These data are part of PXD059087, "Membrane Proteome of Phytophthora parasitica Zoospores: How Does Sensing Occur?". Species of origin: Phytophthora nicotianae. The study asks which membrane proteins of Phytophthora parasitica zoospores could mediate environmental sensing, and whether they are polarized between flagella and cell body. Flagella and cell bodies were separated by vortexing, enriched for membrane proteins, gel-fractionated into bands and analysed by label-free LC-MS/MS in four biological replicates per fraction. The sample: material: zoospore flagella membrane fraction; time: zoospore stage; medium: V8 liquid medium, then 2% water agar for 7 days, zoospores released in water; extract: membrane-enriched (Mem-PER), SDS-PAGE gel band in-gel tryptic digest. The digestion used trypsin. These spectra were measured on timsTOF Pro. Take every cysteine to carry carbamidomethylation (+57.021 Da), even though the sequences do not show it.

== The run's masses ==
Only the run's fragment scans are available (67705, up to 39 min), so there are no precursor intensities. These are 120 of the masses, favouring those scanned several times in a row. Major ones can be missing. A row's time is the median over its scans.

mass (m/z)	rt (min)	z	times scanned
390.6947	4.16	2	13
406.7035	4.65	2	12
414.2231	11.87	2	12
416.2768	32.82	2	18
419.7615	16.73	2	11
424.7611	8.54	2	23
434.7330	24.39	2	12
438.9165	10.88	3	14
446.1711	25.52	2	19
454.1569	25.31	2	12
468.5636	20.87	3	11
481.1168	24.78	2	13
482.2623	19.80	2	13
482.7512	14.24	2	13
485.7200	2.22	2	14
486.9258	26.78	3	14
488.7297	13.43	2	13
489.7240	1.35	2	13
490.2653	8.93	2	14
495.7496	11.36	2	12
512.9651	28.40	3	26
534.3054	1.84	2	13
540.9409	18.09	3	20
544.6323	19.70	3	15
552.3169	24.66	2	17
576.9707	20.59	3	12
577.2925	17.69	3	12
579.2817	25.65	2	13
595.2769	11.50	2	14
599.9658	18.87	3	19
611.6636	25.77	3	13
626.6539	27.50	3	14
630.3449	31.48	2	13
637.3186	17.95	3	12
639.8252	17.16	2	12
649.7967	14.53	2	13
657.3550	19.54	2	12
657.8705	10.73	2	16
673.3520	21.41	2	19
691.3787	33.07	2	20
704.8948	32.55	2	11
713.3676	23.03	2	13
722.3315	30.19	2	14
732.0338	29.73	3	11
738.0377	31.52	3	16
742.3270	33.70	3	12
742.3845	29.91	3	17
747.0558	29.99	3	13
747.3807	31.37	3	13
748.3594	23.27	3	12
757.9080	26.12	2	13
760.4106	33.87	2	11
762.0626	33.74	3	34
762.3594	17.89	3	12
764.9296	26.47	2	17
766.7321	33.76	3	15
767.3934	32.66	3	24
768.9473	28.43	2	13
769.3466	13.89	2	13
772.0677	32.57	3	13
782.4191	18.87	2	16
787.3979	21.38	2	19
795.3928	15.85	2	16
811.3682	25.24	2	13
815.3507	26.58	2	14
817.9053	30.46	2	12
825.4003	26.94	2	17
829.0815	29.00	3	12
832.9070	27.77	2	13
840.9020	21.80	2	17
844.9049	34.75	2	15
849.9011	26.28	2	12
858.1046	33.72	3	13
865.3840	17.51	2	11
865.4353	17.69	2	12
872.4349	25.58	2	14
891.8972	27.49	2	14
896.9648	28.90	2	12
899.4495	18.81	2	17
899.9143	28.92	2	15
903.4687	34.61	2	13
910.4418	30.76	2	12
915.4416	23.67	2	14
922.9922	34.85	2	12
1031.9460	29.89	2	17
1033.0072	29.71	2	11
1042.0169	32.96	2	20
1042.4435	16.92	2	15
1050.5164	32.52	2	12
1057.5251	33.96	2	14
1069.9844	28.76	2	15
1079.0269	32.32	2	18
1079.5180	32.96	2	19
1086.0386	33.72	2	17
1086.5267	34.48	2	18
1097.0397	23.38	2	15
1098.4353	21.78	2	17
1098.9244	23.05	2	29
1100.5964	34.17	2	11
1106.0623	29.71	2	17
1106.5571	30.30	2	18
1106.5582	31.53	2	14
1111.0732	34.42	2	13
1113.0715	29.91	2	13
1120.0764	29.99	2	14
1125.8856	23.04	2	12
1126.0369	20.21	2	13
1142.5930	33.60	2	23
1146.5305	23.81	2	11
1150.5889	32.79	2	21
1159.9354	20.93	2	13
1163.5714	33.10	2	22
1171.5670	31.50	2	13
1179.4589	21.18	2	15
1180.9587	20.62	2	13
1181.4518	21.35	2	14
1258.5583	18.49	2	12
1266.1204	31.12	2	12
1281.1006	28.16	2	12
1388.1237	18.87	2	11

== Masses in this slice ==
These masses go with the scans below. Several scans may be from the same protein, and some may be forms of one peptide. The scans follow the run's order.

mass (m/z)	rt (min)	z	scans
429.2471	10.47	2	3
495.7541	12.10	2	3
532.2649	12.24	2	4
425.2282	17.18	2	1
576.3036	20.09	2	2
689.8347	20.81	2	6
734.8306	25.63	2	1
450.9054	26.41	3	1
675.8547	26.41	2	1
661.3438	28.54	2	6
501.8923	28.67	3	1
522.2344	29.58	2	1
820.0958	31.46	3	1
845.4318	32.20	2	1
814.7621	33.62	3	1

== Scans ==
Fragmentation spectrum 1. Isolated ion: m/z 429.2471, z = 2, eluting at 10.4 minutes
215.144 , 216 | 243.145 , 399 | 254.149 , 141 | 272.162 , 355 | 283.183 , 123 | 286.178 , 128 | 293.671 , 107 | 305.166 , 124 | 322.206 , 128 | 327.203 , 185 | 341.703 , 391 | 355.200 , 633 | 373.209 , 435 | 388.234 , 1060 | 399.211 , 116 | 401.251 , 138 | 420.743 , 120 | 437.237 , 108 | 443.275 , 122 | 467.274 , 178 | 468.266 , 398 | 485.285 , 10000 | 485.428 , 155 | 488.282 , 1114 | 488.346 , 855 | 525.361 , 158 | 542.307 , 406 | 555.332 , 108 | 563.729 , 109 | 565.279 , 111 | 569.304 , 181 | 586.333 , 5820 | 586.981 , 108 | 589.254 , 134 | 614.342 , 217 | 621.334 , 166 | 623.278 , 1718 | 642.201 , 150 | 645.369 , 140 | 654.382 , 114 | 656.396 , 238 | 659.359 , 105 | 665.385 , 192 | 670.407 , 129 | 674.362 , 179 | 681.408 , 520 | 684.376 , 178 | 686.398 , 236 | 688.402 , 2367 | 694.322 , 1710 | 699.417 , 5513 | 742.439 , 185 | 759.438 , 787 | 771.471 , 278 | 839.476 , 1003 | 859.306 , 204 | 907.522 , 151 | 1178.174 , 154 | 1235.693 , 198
Candidates:
- SALTPGGVR [85%]
- none of these [15%]
From: Serine hydroxymethyltransferase (L914_03645, W2HF16)
Matched peaks: 388.234: y4+ | 485.285: y5+ | 243.145: y5++ | 586.333: y6+ | 293.671: y6++ | 699.417: y7+ | 272.162: b3+ | 373.209: b4+ | 569.304: y6-NH3+ | 681.408: y7-H2O+ | 341.703: y7-NH3++ | 254.149: b3-H2O+ | 355.200: b4-H2O+ | 286.178: int(ALT)

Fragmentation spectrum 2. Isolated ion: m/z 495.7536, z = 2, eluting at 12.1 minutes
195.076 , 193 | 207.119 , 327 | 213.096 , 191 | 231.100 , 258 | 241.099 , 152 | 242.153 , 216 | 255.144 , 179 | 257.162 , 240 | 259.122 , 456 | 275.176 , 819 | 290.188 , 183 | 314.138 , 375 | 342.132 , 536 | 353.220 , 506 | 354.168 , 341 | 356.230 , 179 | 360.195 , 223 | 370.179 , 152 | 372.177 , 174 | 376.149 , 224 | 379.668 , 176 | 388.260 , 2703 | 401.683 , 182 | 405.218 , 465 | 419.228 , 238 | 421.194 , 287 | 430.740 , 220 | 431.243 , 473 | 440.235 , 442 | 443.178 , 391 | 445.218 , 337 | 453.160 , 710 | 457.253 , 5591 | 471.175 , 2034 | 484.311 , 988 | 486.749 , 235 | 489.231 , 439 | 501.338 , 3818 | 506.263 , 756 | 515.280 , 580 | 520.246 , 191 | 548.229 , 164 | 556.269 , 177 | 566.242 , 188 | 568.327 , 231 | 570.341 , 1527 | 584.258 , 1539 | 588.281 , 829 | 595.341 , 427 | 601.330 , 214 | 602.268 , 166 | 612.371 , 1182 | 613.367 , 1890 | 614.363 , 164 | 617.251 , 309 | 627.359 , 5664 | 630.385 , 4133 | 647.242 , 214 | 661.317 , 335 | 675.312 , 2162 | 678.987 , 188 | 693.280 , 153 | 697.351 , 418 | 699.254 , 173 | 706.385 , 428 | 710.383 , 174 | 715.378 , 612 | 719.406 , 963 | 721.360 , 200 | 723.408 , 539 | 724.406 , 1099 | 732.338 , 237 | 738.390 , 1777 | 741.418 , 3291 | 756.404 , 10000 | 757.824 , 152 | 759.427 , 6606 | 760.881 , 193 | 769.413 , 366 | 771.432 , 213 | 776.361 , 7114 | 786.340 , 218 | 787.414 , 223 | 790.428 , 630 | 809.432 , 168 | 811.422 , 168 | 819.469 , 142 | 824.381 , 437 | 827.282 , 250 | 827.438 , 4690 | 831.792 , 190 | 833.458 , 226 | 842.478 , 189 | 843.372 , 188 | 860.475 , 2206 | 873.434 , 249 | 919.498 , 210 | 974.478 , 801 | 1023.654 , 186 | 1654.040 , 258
Candidates:
- YAEGLPNAR [99%]
From: Serine hydroxymethyltransferase (L914_03645, W2HF16)
Matched peaks: 360.195: y3+ | 457.253: y4+ | 570.341: y5+ | 627.359: y6+ | 756.404: y7+ | 827.438: y8+ | 738.390: y7-H2O+ | 809.432: y8-H2O+ | 405.218: y8-H2O++ | 486.749: p-H2O++

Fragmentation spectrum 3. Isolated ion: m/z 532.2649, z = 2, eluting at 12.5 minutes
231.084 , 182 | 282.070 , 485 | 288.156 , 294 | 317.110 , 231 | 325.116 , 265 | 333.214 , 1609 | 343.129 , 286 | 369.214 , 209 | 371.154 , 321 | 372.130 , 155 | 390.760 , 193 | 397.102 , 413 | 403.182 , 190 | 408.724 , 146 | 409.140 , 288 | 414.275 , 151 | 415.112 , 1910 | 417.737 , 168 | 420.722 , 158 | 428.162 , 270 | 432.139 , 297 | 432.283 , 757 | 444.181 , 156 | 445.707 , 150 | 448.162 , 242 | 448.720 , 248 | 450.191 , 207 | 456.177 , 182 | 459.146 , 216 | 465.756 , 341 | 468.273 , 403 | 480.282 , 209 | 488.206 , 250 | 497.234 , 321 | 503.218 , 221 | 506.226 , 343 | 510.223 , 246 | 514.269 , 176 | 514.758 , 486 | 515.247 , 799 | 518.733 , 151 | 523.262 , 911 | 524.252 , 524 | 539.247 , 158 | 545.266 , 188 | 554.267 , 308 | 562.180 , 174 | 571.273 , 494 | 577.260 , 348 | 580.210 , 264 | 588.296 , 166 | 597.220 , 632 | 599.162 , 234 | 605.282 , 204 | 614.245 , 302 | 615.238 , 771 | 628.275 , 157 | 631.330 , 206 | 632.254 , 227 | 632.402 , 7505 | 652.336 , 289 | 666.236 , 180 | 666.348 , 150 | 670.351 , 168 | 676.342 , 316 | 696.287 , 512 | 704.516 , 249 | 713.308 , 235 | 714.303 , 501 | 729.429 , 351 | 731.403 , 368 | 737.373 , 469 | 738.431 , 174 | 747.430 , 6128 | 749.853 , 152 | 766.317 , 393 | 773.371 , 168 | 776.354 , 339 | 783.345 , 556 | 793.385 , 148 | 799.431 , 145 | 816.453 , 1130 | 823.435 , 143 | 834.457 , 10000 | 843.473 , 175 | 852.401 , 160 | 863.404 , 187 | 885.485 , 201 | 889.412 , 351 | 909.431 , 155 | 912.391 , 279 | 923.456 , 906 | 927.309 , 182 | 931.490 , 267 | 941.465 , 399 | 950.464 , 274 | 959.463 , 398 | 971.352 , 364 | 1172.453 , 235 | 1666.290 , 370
Candidates:
- DNSDVTVSVK [99%]
From: Glucosylceramidase (AM587_10008891, W2LSY8)
Matched peaks: 333.214: y3+ | 432.283: y4+ | 632.402: y6+ | 747.430: y7+ | 834.457: y8+ | 417.737: y8++ | 317.110: b3+ | 432.139: b4+ | 632.254: b6+ | 414.275: y4-H2O+ | 816.453: y8-H2O+ | 408.724: y8-H2O++ | 931.490: y9-NH3+ | 465.756: y9-H2O++ | 415.112: b4-NH3+ | 614.245: b6-H2O+ | 713.308: b7-H2O+ | 714.303: b7-NH3+ | 523.262: p-H2O++ | 288.156: int(TVS) | 403.182: int(SDVT)

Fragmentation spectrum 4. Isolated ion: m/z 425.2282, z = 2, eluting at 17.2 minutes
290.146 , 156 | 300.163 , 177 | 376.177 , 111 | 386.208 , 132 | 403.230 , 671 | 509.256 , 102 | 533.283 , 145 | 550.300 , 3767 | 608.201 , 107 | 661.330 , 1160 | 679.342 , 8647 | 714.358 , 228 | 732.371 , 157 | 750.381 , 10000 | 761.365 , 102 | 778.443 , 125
Candidates:
- VAEFLDR [99%]
From: Serine hydroxymethyltransferase (L914_03645, W2HF16)
Matched peaks: 290.146: y2+ | 403.230: y3+ | 550.300: y4+ | 679.342: y5+ | 750.381: y6+ | 386.208: y3-NH3+ | 661.330: y5-H2O+ | 732.371: y6-H2O+

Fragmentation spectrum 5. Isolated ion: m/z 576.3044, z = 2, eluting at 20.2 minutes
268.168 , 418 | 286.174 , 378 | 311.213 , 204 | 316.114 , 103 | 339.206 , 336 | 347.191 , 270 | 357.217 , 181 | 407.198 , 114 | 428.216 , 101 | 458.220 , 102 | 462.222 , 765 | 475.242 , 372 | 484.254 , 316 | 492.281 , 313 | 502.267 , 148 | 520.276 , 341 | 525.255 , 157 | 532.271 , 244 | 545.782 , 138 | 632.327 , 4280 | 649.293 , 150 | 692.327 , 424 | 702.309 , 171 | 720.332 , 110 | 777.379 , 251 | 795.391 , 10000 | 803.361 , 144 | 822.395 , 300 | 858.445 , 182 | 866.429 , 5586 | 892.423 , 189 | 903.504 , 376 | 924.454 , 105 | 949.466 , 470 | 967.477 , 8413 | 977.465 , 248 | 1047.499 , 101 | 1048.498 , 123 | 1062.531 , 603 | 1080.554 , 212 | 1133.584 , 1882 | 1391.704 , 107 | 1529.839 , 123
Candidates:
- ALTAYGLDAEK [99%]
From: Serine hydroxymethyltransferase (L914_03645, W2HF16)
Matched peaks: 347.191: y3+ | 462.222: y4+ | 632.327: y6+ | 795.391: y7+ | 866.429: y8+ | 967.477: y9+ | 1080.554: y10+ | 286.174: b3+ | 357.217: b4+ | 520.276: b5+ | 777.379: y7-H2O+ | 949.466: y9-H2O+ | 475.242: y9-H2O++ | 1062.531: y10-H2O+ | 532.271: y10-NH3++ | 268.168: b3-H2O+ | 339.206: b4-H2O+ | 502.267: b5-H2O+ | 858.445: b9-H2O+ | 492.281: a5+ | 316.114: int(DAE)

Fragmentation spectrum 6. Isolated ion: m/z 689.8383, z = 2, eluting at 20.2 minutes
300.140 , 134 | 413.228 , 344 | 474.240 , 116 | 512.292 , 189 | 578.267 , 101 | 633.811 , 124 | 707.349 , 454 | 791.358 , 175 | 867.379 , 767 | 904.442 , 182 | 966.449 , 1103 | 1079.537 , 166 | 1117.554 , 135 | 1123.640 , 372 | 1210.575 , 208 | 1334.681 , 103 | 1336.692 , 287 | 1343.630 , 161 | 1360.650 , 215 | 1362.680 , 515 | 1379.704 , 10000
Candidates:
- PAMIVCGGSAYPR [90%]
From: Serine hydroxymethyltransferase (L914_03645, W2HF16)
Matched peaks: 707.349: y7+ | 867.379: y8+ | 966.449: y9+ | 1079.537: y10+ | 1210.575: y11+ | 300.140: b3+ | 413.228: b4+ | 512.292: b5+

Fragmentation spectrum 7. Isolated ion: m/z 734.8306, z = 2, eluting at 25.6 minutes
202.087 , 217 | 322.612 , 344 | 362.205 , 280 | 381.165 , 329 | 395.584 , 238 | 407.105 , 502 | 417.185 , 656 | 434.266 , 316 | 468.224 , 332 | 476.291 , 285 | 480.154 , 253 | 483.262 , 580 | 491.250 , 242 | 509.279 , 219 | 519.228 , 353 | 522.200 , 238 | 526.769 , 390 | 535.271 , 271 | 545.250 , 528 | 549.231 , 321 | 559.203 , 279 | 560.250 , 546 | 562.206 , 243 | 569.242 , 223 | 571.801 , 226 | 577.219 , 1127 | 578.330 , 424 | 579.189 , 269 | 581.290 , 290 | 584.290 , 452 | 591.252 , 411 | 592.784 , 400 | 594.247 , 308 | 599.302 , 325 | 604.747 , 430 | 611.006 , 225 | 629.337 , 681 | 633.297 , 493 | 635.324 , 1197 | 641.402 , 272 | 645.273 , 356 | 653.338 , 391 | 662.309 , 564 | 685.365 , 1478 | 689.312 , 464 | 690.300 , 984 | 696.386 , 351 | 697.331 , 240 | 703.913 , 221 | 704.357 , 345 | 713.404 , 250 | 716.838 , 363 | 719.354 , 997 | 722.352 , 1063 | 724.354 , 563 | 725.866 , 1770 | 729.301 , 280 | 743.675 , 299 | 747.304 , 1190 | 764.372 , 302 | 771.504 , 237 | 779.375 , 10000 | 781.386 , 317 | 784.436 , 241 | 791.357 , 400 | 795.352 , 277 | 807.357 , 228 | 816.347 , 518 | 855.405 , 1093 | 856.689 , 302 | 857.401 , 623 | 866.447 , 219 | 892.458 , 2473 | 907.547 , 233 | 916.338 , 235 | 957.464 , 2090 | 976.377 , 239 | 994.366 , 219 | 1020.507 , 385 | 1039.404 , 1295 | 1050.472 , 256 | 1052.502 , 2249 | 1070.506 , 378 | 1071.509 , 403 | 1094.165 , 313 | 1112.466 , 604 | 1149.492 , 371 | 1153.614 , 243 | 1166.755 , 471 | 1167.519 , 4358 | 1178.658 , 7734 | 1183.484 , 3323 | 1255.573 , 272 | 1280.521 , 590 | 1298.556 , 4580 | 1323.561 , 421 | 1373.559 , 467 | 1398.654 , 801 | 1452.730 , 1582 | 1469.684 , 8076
Candidates:
- AVMDCLGSCLTNK [99%]
From: Serine hydroxymethyltransferase (L914_03645, W2HF16)
Matched peaks: 362.205: y3+ | 635.324: y5+ | 722.352: y6+ | 779.375: y7+ | 892.458: y8+ | 1052.502: y9+ | 1167.519: y10+ | 1298.556: y11+ | 417.185: b4+ | 577.219: b5+ | 690.300: b6+ | 994.366: b9+ | 1149.492: y10-H2O+ | 559.203: b5-H2O+ | 729.301: b7-H2O+ | 816.347: b8-H2O+ | 976.377: b9-H2O+ | 407.105: int(MDC)

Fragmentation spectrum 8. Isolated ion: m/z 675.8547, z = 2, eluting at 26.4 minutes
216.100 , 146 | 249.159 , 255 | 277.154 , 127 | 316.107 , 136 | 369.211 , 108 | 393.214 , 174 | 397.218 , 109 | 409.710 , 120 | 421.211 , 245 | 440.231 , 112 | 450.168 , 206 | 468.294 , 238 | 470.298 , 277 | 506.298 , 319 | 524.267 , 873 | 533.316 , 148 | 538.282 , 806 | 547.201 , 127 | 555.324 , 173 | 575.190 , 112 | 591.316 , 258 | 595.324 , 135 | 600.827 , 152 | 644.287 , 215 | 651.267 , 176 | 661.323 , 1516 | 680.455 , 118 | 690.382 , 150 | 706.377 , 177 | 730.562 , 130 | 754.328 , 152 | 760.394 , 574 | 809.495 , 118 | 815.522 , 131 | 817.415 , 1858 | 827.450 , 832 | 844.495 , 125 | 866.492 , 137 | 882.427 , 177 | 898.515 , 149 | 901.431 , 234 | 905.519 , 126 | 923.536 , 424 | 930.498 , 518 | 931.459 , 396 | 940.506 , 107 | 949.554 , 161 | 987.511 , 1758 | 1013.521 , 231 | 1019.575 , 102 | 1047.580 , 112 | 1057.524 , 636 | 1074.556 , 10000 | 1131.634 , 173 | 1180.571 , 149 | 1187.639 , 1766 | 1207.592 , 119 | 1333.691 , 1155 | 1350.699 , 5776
Candidates:
- YISGLGVHWYR [99%]
From: Glucosylceramidase (AM587_10008891, W2LSY8)
Matched peaks: 524.267: y3+ | 661.323: y4+ | 760.394: y5+ | 817.415: y6+ | 930.498: y7+ | 987.511: y8+ | 1074.556: y9+ | 1187.639: y10+ | 277.154: b2+ | 421.211: b4+ | 591.316: b6+ | 690.382: b7+ | 827.450: b8+ | 1013.521: b9+ | 644.287: y4-NH3+ | 1057.524: y9-NH3+ | 249.159: a2+ | 393.214: a4+ | 1350.699: p+

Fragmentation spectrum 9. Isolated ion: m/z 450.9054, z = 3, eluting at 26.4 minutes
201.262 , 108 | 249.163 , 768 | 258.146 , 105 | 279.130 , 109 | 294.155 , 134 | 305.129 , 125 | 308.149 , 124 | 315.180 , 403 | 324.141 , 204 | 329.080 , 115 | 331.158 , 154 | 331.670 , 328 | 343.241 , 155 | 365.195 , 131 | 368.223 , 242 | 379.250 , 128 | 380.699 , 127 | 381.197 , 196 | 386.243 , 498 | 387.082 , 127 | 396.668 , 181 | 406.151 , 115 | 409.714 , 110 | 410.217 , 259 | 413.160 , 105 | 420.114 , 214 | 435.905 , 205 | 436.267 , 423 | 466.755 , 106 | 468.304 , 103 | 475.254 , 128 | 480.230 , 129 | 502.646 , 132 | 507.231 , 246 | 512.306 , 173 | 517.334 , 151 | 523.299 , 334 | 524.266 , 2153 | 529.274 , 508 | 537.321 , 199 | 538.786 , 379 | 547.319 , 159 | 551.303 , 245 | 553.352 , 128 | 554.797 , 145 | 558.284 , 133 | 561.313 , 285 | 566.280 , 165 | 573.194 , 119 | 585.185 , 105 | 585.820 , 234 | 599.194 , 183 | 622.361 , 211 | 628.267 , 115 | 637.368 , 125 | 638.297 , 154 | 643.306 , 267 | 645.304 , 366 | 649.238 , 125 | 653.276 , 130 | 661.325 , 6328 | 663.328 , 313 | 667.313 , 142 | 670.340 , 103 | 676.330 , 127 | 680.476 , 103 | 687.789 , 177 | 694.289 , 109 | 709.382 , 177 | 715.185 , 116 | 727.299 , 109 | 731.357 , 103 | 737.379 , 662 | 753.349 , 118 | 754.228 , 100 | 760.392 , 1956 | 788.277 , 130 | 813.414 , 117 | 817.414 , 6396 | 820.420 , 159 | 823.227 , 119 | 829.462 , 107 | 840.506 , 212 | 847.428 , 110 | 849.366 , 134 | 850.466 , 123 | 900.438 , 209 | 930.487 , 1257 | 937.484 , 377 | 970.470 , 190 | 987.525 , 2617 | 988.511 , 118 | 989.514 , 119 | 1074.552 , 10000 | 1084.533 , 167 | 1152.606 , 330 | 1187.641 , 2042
Same neutral mass as scan 8, in a different charge state and at about the same time. Shared peaks include that scan's y3+, y4+, y5+, y6+, y7+, y8+, y9+ and y10+.
Candidates:
- YISGLGVHWYR [99%]
From: Glucosylceramidase (AM587_10008891, W2LSY8)
Matched peaks: 524.266: y3+ | 661.325: y4+ | 331.158: y4++ | 760.392: y5+ | 380.699: y5++ | 817.414: y6+ | 930.487: y7+ | 987.525: y8+ | 1074.552: y9+ | 1187.641: y10+ | 507.231: y3-NH3+ | 529.274: y9-NH3++ | 249.163: a2+ | 258.146: int(ISG) | 294.155: int(GVH)

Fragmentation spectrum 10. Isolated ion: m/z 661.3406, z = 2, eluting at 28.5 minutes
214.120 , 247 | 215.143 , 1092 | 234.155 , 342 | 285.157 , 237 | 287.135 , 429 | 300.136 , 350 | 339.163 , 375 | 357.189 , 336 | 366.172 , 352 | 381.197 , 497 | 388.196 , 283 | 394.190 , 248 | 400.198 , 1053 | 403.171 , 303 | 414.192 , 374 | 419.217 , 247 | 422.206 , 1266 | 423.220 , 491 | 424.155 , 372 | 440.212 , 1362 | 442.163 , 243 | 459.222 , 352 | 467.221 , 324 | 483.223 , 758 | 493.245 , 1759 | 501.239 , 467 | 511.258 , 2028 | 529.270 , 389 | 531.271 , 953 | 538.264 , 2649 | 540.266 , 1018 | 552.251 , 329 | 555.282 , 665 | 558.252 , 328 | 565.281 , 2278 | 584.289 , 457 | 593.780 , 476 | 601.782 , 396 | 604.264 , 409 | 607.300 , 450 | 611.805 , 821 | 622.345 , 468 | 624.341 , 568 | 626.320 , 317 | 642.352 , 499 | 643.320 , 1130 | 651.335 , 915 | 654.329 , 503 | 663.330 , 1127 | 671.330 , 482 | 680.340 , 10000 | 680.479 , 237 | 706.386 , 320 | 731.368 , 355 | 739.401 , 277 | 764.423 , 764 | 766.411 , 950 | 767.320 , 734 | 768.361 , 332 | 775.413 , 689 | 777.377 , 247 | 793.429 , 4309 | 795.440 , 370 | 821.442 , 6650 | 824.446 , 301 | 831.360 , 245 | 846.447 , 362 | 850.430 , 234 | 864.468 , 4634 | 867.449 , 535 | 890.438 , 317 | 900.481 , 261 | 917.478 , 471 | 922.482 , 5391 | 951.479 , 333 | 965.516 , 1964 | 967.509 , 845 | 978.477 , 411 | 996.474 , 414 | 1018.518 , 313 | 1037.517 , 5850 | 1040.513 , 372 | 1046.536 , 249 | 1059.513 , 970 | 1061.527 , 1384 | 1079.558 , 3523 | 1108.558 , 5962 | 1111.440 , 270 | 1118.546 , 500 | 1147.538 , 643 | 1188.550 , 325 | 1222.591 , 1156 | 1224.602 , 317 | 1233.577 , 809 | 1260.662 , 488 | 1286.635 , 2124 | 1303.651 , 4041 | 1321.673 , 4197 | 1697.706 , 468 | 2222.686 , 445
Candidates:
- VNADTGLIDFEK [99%]
From: Serine hydroxymethyltransferase (L914_03645, W2HF16)
Matched peaks: 423.220: y3+ | 651.335: y5+ | 764.423: y6+ | 821.442: y7+ | 922.482: y8+ | 1037.517: y9+ | 1108.558: y10+ | 1222.591: y11+ | 611.805: y11++ | 214.120: b2+ | 285.157: b3+ | 501.239: b5+ | 558.252: b6+ | 671.330: b7+ | 1046.536: b10+ | 483.223: b5-H2O+ | 766.411: b8-H2O+ | 1018.518: a10+ | 1321.673: p+

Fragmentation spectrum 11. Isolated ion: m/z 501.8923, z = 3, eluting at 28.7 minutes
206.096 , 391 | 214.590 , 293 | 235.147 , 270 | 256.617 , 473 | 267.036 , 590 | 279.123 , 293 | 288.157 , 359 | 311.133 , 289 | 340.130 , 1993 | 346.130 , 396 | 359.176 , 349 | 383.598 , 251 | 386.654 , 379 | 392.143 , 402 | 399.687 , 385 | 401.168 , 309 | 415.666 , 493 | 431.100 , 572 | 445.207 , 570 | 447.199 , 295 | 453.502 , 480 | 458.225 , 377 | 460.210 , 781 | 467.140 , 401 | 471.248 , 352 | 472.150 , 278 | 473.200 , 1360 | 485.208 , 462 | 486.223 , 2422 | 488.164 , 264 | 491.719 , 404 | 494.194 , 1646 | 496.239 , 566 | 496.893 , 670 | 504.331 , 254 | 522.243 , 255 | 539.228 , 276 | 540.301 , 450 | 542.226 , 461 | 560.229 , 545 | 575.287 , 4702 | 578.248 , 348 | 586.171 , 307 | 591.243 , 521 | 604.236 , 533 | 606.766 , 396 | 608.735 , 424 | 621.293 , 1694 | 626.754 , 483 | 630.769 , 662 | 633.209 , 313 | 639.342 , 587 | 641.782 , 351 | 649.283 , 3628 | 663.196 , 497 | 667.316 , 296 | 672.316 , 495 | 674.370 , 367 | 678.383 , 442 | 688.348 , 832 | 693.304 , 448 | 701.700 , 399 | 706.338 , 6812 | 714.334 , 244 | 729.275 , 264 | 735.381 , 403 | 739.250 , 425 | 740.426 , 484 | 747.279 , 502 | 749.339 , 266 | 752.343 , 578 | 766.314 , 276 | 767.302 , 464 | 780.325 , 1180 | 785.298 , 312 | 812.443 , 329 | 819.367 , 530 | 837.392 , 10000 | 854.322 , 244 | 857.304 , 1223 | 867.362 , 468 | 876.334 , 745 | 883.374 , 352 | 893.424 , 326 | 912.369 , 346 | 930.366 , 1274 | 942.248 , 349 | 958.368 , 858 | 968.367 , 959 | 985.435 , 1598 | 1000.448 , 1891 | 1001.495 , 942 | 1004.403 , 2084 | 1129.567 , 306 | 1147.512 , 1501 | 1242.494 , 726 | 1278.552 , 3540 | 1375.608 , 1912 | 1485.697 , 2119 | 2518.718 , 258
Candidates:
- QPMFYMMGHFSK [98%]
From: Glucosylceramidase (AM587_10008891, W2LSY8)
Matched peaks: 706.338: y6+ | 1000.448: y8+ | 1147.512: y9+ | 1278.552: y10+ | 1375.608: y11+ | 819.367: y7-H2O+ | 491.719: y8-H2O++ | 630.769: y10-H2O++ | 486.223: b4-H2O+ | 649.283: b5-H2O+ | 780.325: b6-H2O+ | 473.200: int(MGHF)

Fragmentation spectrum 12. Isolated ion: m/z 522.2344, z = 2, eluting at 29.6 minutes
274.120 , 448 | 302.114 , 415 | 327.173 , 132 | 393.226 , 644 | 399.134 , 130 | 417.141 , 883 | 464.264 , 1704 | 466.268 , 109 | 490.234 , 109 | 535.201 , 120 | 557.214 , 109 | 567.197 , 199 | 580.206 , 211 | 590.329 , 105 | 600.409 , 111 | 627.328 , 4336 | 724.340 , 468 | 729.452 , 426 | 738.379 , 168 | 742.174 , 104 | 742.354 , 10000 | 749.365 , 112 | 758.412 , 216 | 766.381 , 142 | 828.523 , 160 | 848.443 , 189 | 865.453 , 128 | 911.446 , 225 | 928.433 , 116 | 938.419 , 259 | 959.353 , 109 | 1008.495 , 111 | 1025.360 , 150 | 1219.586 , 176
Candidates:
- DWDYAAFR [99%]
From: Serine hydroxymethyltransferase (L914_03645, W2HF16)
Matched peaks: 393.226: y3+ | 464.264: y4+ | 627.328: y5+ | 742.354: y6+ | 928.433: y7+ | 302.114: b2+ | 417.141: b3+ | 580.206: b4+ | 724.340: y6-H2O+ | 399.134: b3-H2O+ | 274.120: a2+

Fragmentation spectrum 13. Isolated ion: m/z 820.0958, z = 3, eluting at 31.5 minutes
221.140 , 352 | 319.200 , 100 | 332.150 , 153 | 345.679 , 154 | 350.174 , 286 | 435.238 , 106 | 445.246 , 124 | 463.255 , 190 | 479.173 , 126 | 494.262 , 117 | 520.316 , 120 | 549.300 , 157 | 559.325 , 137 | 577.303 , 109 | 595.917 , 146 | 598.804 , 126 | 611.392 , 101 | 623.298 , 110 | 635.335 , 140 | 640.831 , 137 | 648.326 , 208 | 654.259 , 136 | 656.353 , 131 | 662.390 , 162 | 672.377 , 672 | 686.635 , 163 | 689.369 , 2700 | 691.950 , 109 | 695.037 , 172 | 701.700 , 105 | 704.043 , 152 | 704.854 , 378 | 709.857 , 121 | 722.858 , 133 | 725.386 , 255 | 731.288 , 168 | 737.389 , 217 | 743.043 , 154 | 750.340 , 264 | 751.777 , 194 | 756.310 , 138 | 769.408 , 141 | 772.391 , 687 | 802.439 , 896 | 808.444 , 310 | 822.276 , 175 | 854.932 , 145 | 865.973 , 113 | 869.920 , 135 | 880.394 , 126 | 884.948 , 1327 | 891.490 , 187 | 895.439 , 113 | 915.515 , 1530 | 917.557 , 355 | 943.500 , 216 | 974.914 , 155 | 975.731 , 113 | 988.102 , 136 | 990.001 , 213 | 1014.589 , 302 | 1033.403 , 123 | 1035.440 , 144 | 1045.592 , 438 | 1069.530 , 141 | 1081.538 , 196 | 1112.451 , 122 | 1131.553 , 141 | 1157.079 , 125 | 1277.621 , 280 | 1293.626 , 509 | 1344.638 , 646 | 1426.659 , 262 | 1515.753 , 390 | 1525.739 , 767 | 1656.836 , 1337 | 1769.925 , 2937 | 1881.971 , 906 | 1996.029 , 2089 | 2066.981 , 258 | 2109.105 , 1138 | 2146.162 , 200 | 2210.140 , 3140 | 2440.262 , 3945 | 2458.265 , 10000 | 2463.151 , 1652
Candidates:
- TFTLNLPGHSM[Oxidation]QTVILPASDATK [90%]
From: Glucosylceramidase (AM587_10008891, W2LSY8)
Matched peaks: 319.200: y3+ | 802.439: y8+ | 915.515: y9+ | 1014.589: y10+ | 884.948: y17++ | 1881.971: y18+ | 1996.029: y19+ | 2109.105: y20+ | 2210.140: y21+ | 737.389: y21+++ | 350.174: b3+ | 463.255: b4+ | 577.303: b5+ | 722.858: b13++ | 772.391: b14++ | 1656.836: b15+ | 1769.925: b16+ | 990.001: y19-NH3++ | 2146.162: y21-CH4SO+ | 445.246: b4-H2O+ | 672.377: b6-H2O+ | 1426.659: b13-H2O+ | 1525.739: b14-H2O+ | 2458.265: p+

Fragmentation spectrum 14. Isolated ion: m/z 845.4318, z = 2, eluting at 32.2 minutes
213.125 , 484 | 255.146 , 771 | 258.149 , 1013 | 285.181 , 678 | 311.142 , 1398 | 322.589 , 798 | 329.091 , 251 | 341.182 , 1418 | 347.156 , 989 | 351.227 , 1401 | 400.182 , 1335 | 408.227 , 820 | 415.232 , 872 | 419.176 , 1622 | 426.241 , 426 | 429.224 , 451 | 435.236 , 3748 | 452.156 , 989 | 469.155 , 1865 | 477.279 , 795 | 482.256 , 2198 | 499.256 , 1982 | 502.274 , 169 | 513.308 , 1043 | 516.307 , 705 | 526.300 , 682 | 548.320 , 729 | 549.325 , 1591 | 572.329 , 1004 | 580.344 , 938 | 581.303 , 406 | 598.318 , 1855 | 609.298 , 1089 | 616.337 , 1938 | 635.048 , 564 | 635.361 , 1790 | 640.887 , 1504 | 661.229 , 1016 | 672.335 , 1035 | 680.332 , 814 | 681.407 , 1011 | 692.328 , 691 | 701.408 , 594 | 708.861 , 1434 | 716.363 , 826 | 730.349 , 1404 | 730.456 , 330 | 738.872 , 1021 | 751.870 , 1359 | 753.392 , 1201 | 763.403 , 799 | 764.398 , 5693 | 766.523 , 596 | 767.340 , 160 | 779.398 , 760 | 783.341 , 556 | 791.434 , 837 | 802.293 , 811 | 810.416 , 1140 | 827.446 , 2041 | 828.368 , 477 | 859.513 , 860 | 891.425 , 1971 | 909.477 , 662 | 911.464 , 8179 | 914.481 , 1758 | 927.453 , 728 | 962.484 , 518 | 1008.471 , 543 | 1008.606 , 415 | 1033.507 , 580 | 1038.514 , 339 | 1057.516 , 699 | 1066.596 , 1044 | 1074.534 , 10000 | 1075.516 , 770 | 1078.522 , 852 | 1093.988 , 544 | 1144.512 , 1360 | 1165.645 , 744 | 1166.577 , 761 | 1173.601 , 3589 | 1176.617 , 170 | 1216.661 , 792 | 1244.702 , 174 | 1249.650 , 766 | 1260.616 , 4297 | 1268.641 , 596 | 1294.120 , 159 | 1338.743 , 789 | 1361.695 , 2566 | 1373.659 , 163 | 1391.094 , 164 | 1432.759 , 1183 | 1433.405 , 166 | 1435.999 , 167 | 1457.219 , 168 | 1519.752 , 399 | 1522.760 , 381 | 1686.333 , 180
Candidates:
- AVSATSVYFESLPYR [99%]
From: Serine hydroxymethyltransferase (L914_03645, W2HF16)
Matched peaks: 435.236: y3+ | 548.320: y4+ | 635.361: y5+ | 764.398: y6+ | 911.464: y7+ | 1074.534: y8+ | 1173.601: y9+ | 1260.616: y10+ | 1361.695: y11+ | 1519.752: y13+ | 258.149: b3+ | 616.337: b7+ | 779.398: b8+ | 1057.516: y8-NH3+ | 672.335: y11-H2O++ | 751.870: y13-NH3++ | 499.256: b6-H2O+ | 598.318: b7-H2O+ | 311.142: int(YF) | 347.156: int(SATS)

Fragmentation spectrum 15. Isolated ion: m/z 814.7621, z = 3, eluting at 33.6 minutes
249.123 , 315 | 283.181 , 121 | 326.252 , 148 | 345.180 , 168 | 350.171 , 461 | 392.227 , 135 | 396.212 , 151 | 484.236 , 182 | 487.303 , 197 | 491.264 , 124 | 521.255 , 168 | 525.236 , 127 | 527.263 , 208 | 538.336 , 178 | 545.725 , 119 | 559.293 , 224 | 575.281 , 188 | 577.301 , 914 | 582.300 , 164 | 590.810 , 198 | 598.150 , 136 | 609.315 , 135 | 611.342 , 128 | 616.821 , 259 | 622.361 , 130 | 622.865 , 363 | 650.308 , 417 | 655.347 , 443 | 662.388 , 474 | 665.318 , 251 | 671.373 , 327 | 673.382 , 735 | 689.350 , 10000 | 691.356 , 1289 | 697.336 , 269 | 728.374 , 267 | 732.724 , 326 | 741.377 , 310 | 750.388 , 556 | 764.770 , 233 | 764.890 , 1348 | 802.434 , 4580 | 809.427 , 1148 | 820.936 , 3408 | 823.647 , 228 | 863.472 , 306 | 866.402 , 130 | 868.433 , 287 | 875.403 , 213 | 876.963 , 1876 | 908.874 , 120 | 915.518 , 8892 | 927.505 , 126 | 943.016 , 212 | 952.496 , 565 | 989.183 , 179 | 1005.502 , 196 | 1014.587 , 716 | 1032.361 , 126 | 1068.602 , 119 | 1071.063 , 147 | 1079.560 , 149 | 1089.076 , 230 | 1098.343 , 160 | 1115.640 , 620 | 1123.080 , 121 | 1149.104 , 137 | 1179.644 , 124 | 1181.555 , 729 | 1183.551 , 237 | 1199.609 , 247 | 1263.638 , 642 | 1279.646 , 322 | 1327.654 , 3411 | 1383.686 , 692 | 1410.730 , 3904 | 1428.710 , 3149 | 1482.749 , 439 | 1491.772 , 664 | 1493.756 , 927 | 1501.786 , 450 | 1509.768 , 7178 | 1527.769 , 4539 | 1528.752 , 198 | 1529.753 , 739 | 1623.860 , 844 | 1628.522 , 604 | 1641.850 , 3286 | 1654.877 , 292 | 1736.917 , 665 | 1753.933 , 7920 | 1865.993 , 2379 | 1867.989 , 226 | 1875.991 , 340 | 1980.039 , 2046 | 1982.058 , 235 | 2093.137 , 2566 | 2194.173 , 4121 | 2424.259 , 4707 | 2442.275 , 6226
Compared with scan 13, the neutral mass is about 16.00 Da lighter. Recurring here: that scan's b3+, b5+, y8+, y9+ and y10+. Moved by the same mass, divided by the ion's charge: that scan's b16+ to 1753.933, y17++ to 876.963, y18+ to 1865.993, y19+ to 1980.039, y20+ to 2093.137.
Candidates:
- TFTLNLPGHSMQTVILPASDATK [99%]
From: Glucosylceramidase (AM587_10008891, W2LSY8)
Matched peaks: 521.255: y5+ | 689.350: y7+ | 345.180: y7++ | 802.434: y8+ | 915.518: y9+ | 1014.587: y10+ | 1115.640: y11+ | 622.361: y12++ | 876.963: y17++ | 1865.993: y18+ | 1980.039: y19+ | 2093.137: y20+ | 2194.173: y21+ | 249.123: b2+ | 350.171: b3+ | 577.301: b5+ | 491.264: b9++ | 1199.609: b11+ | 1327.654: b12+ | 1428.710: b13+ | 1527.769: b14+ | 820.936: b15++ | 1753.933: b16+ | 575.281: y6-NH3+ | 868.433: y17-NH3++ | 559.293: b5-H2O+ | 1509.768: b14-H2O+ | 1623.860: b15-NH3+ | 1736.917: b16-NH3+ | 952.496: b18-H2O++ | 1089.076: b21-H2O++ | 2442.275: p+

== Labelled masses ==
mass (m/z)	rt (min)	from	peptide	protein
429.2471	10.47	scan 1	SALTPGGVR	Serine hydroxymethyltransferase (W2HF16)
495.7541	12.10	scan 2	YAEGLPNAR	Serine hydroxymethyltransferase (W2HF16)
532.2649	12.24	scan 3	DNSDVTVSVK	Glucosylceramidase (W2LSY8)
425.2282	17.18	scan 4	VAEFLDR	Serine hydroxymethyltransferase (W2HF16)
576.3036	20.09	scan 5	ALTAYGLDAEK	Serine hydroxymethyltransferase (W2HF16)
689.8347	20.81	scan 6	PAMIVCGGSAYPR	Serine hydroxymethyltransferase (W2HF16)
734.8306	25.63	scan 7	AVMDCLGSCLTNK	Serine hydroxymethyltransferase (W2HF16)
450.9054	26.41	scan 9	YISGLGVHWYR	Glucosylceramidase (W2LSY8)
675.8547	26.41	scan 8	YISGLGVHWYR	Glucosylceramidase (W2LSY8)
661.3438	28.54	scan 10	VNADTGLIDFEK	Serine hydroxymethyltransferase (W2HF16)
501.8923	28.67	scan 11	QPMFYMMGHFSK	Glucosylceramidase (W2LSY8)
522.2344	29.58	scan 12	DWDYAAFR	Serine hydroxymethyltransferase (W2HF16)
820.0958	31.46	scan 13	TFTLNLPGHSM[Oxidation]QTVILPASDATK	Glucosylceramidase (W2LSY8)
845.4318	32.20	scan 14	AVSATSVYFESLPYR	Serine hydroxymethyltransferase (W2HF16)
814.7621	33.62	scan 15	TFTLNLPGHSMQTVILPASDATK	Glucosylceramidase (W2LSY8)

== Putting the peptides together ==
- Scans 1, 2, 4, 5, 6, 7, 10, 12 and 14: 9 peptides of Serine hydroxymethyltransferase (L914_03645, W2HF16). These scans cover residues 43-64, 83-93, 148-174, 184-204, 371-379 and 398-404 of its 464 residues.
- Scans 3, 8, 9, 11, 13 and 15: 4 peptides of Glucosylceramidase (AM587_10008891, W2LSY8). These scans cover residues 324-334, 449-460, 500-509 and 515-537 of its 540 residues.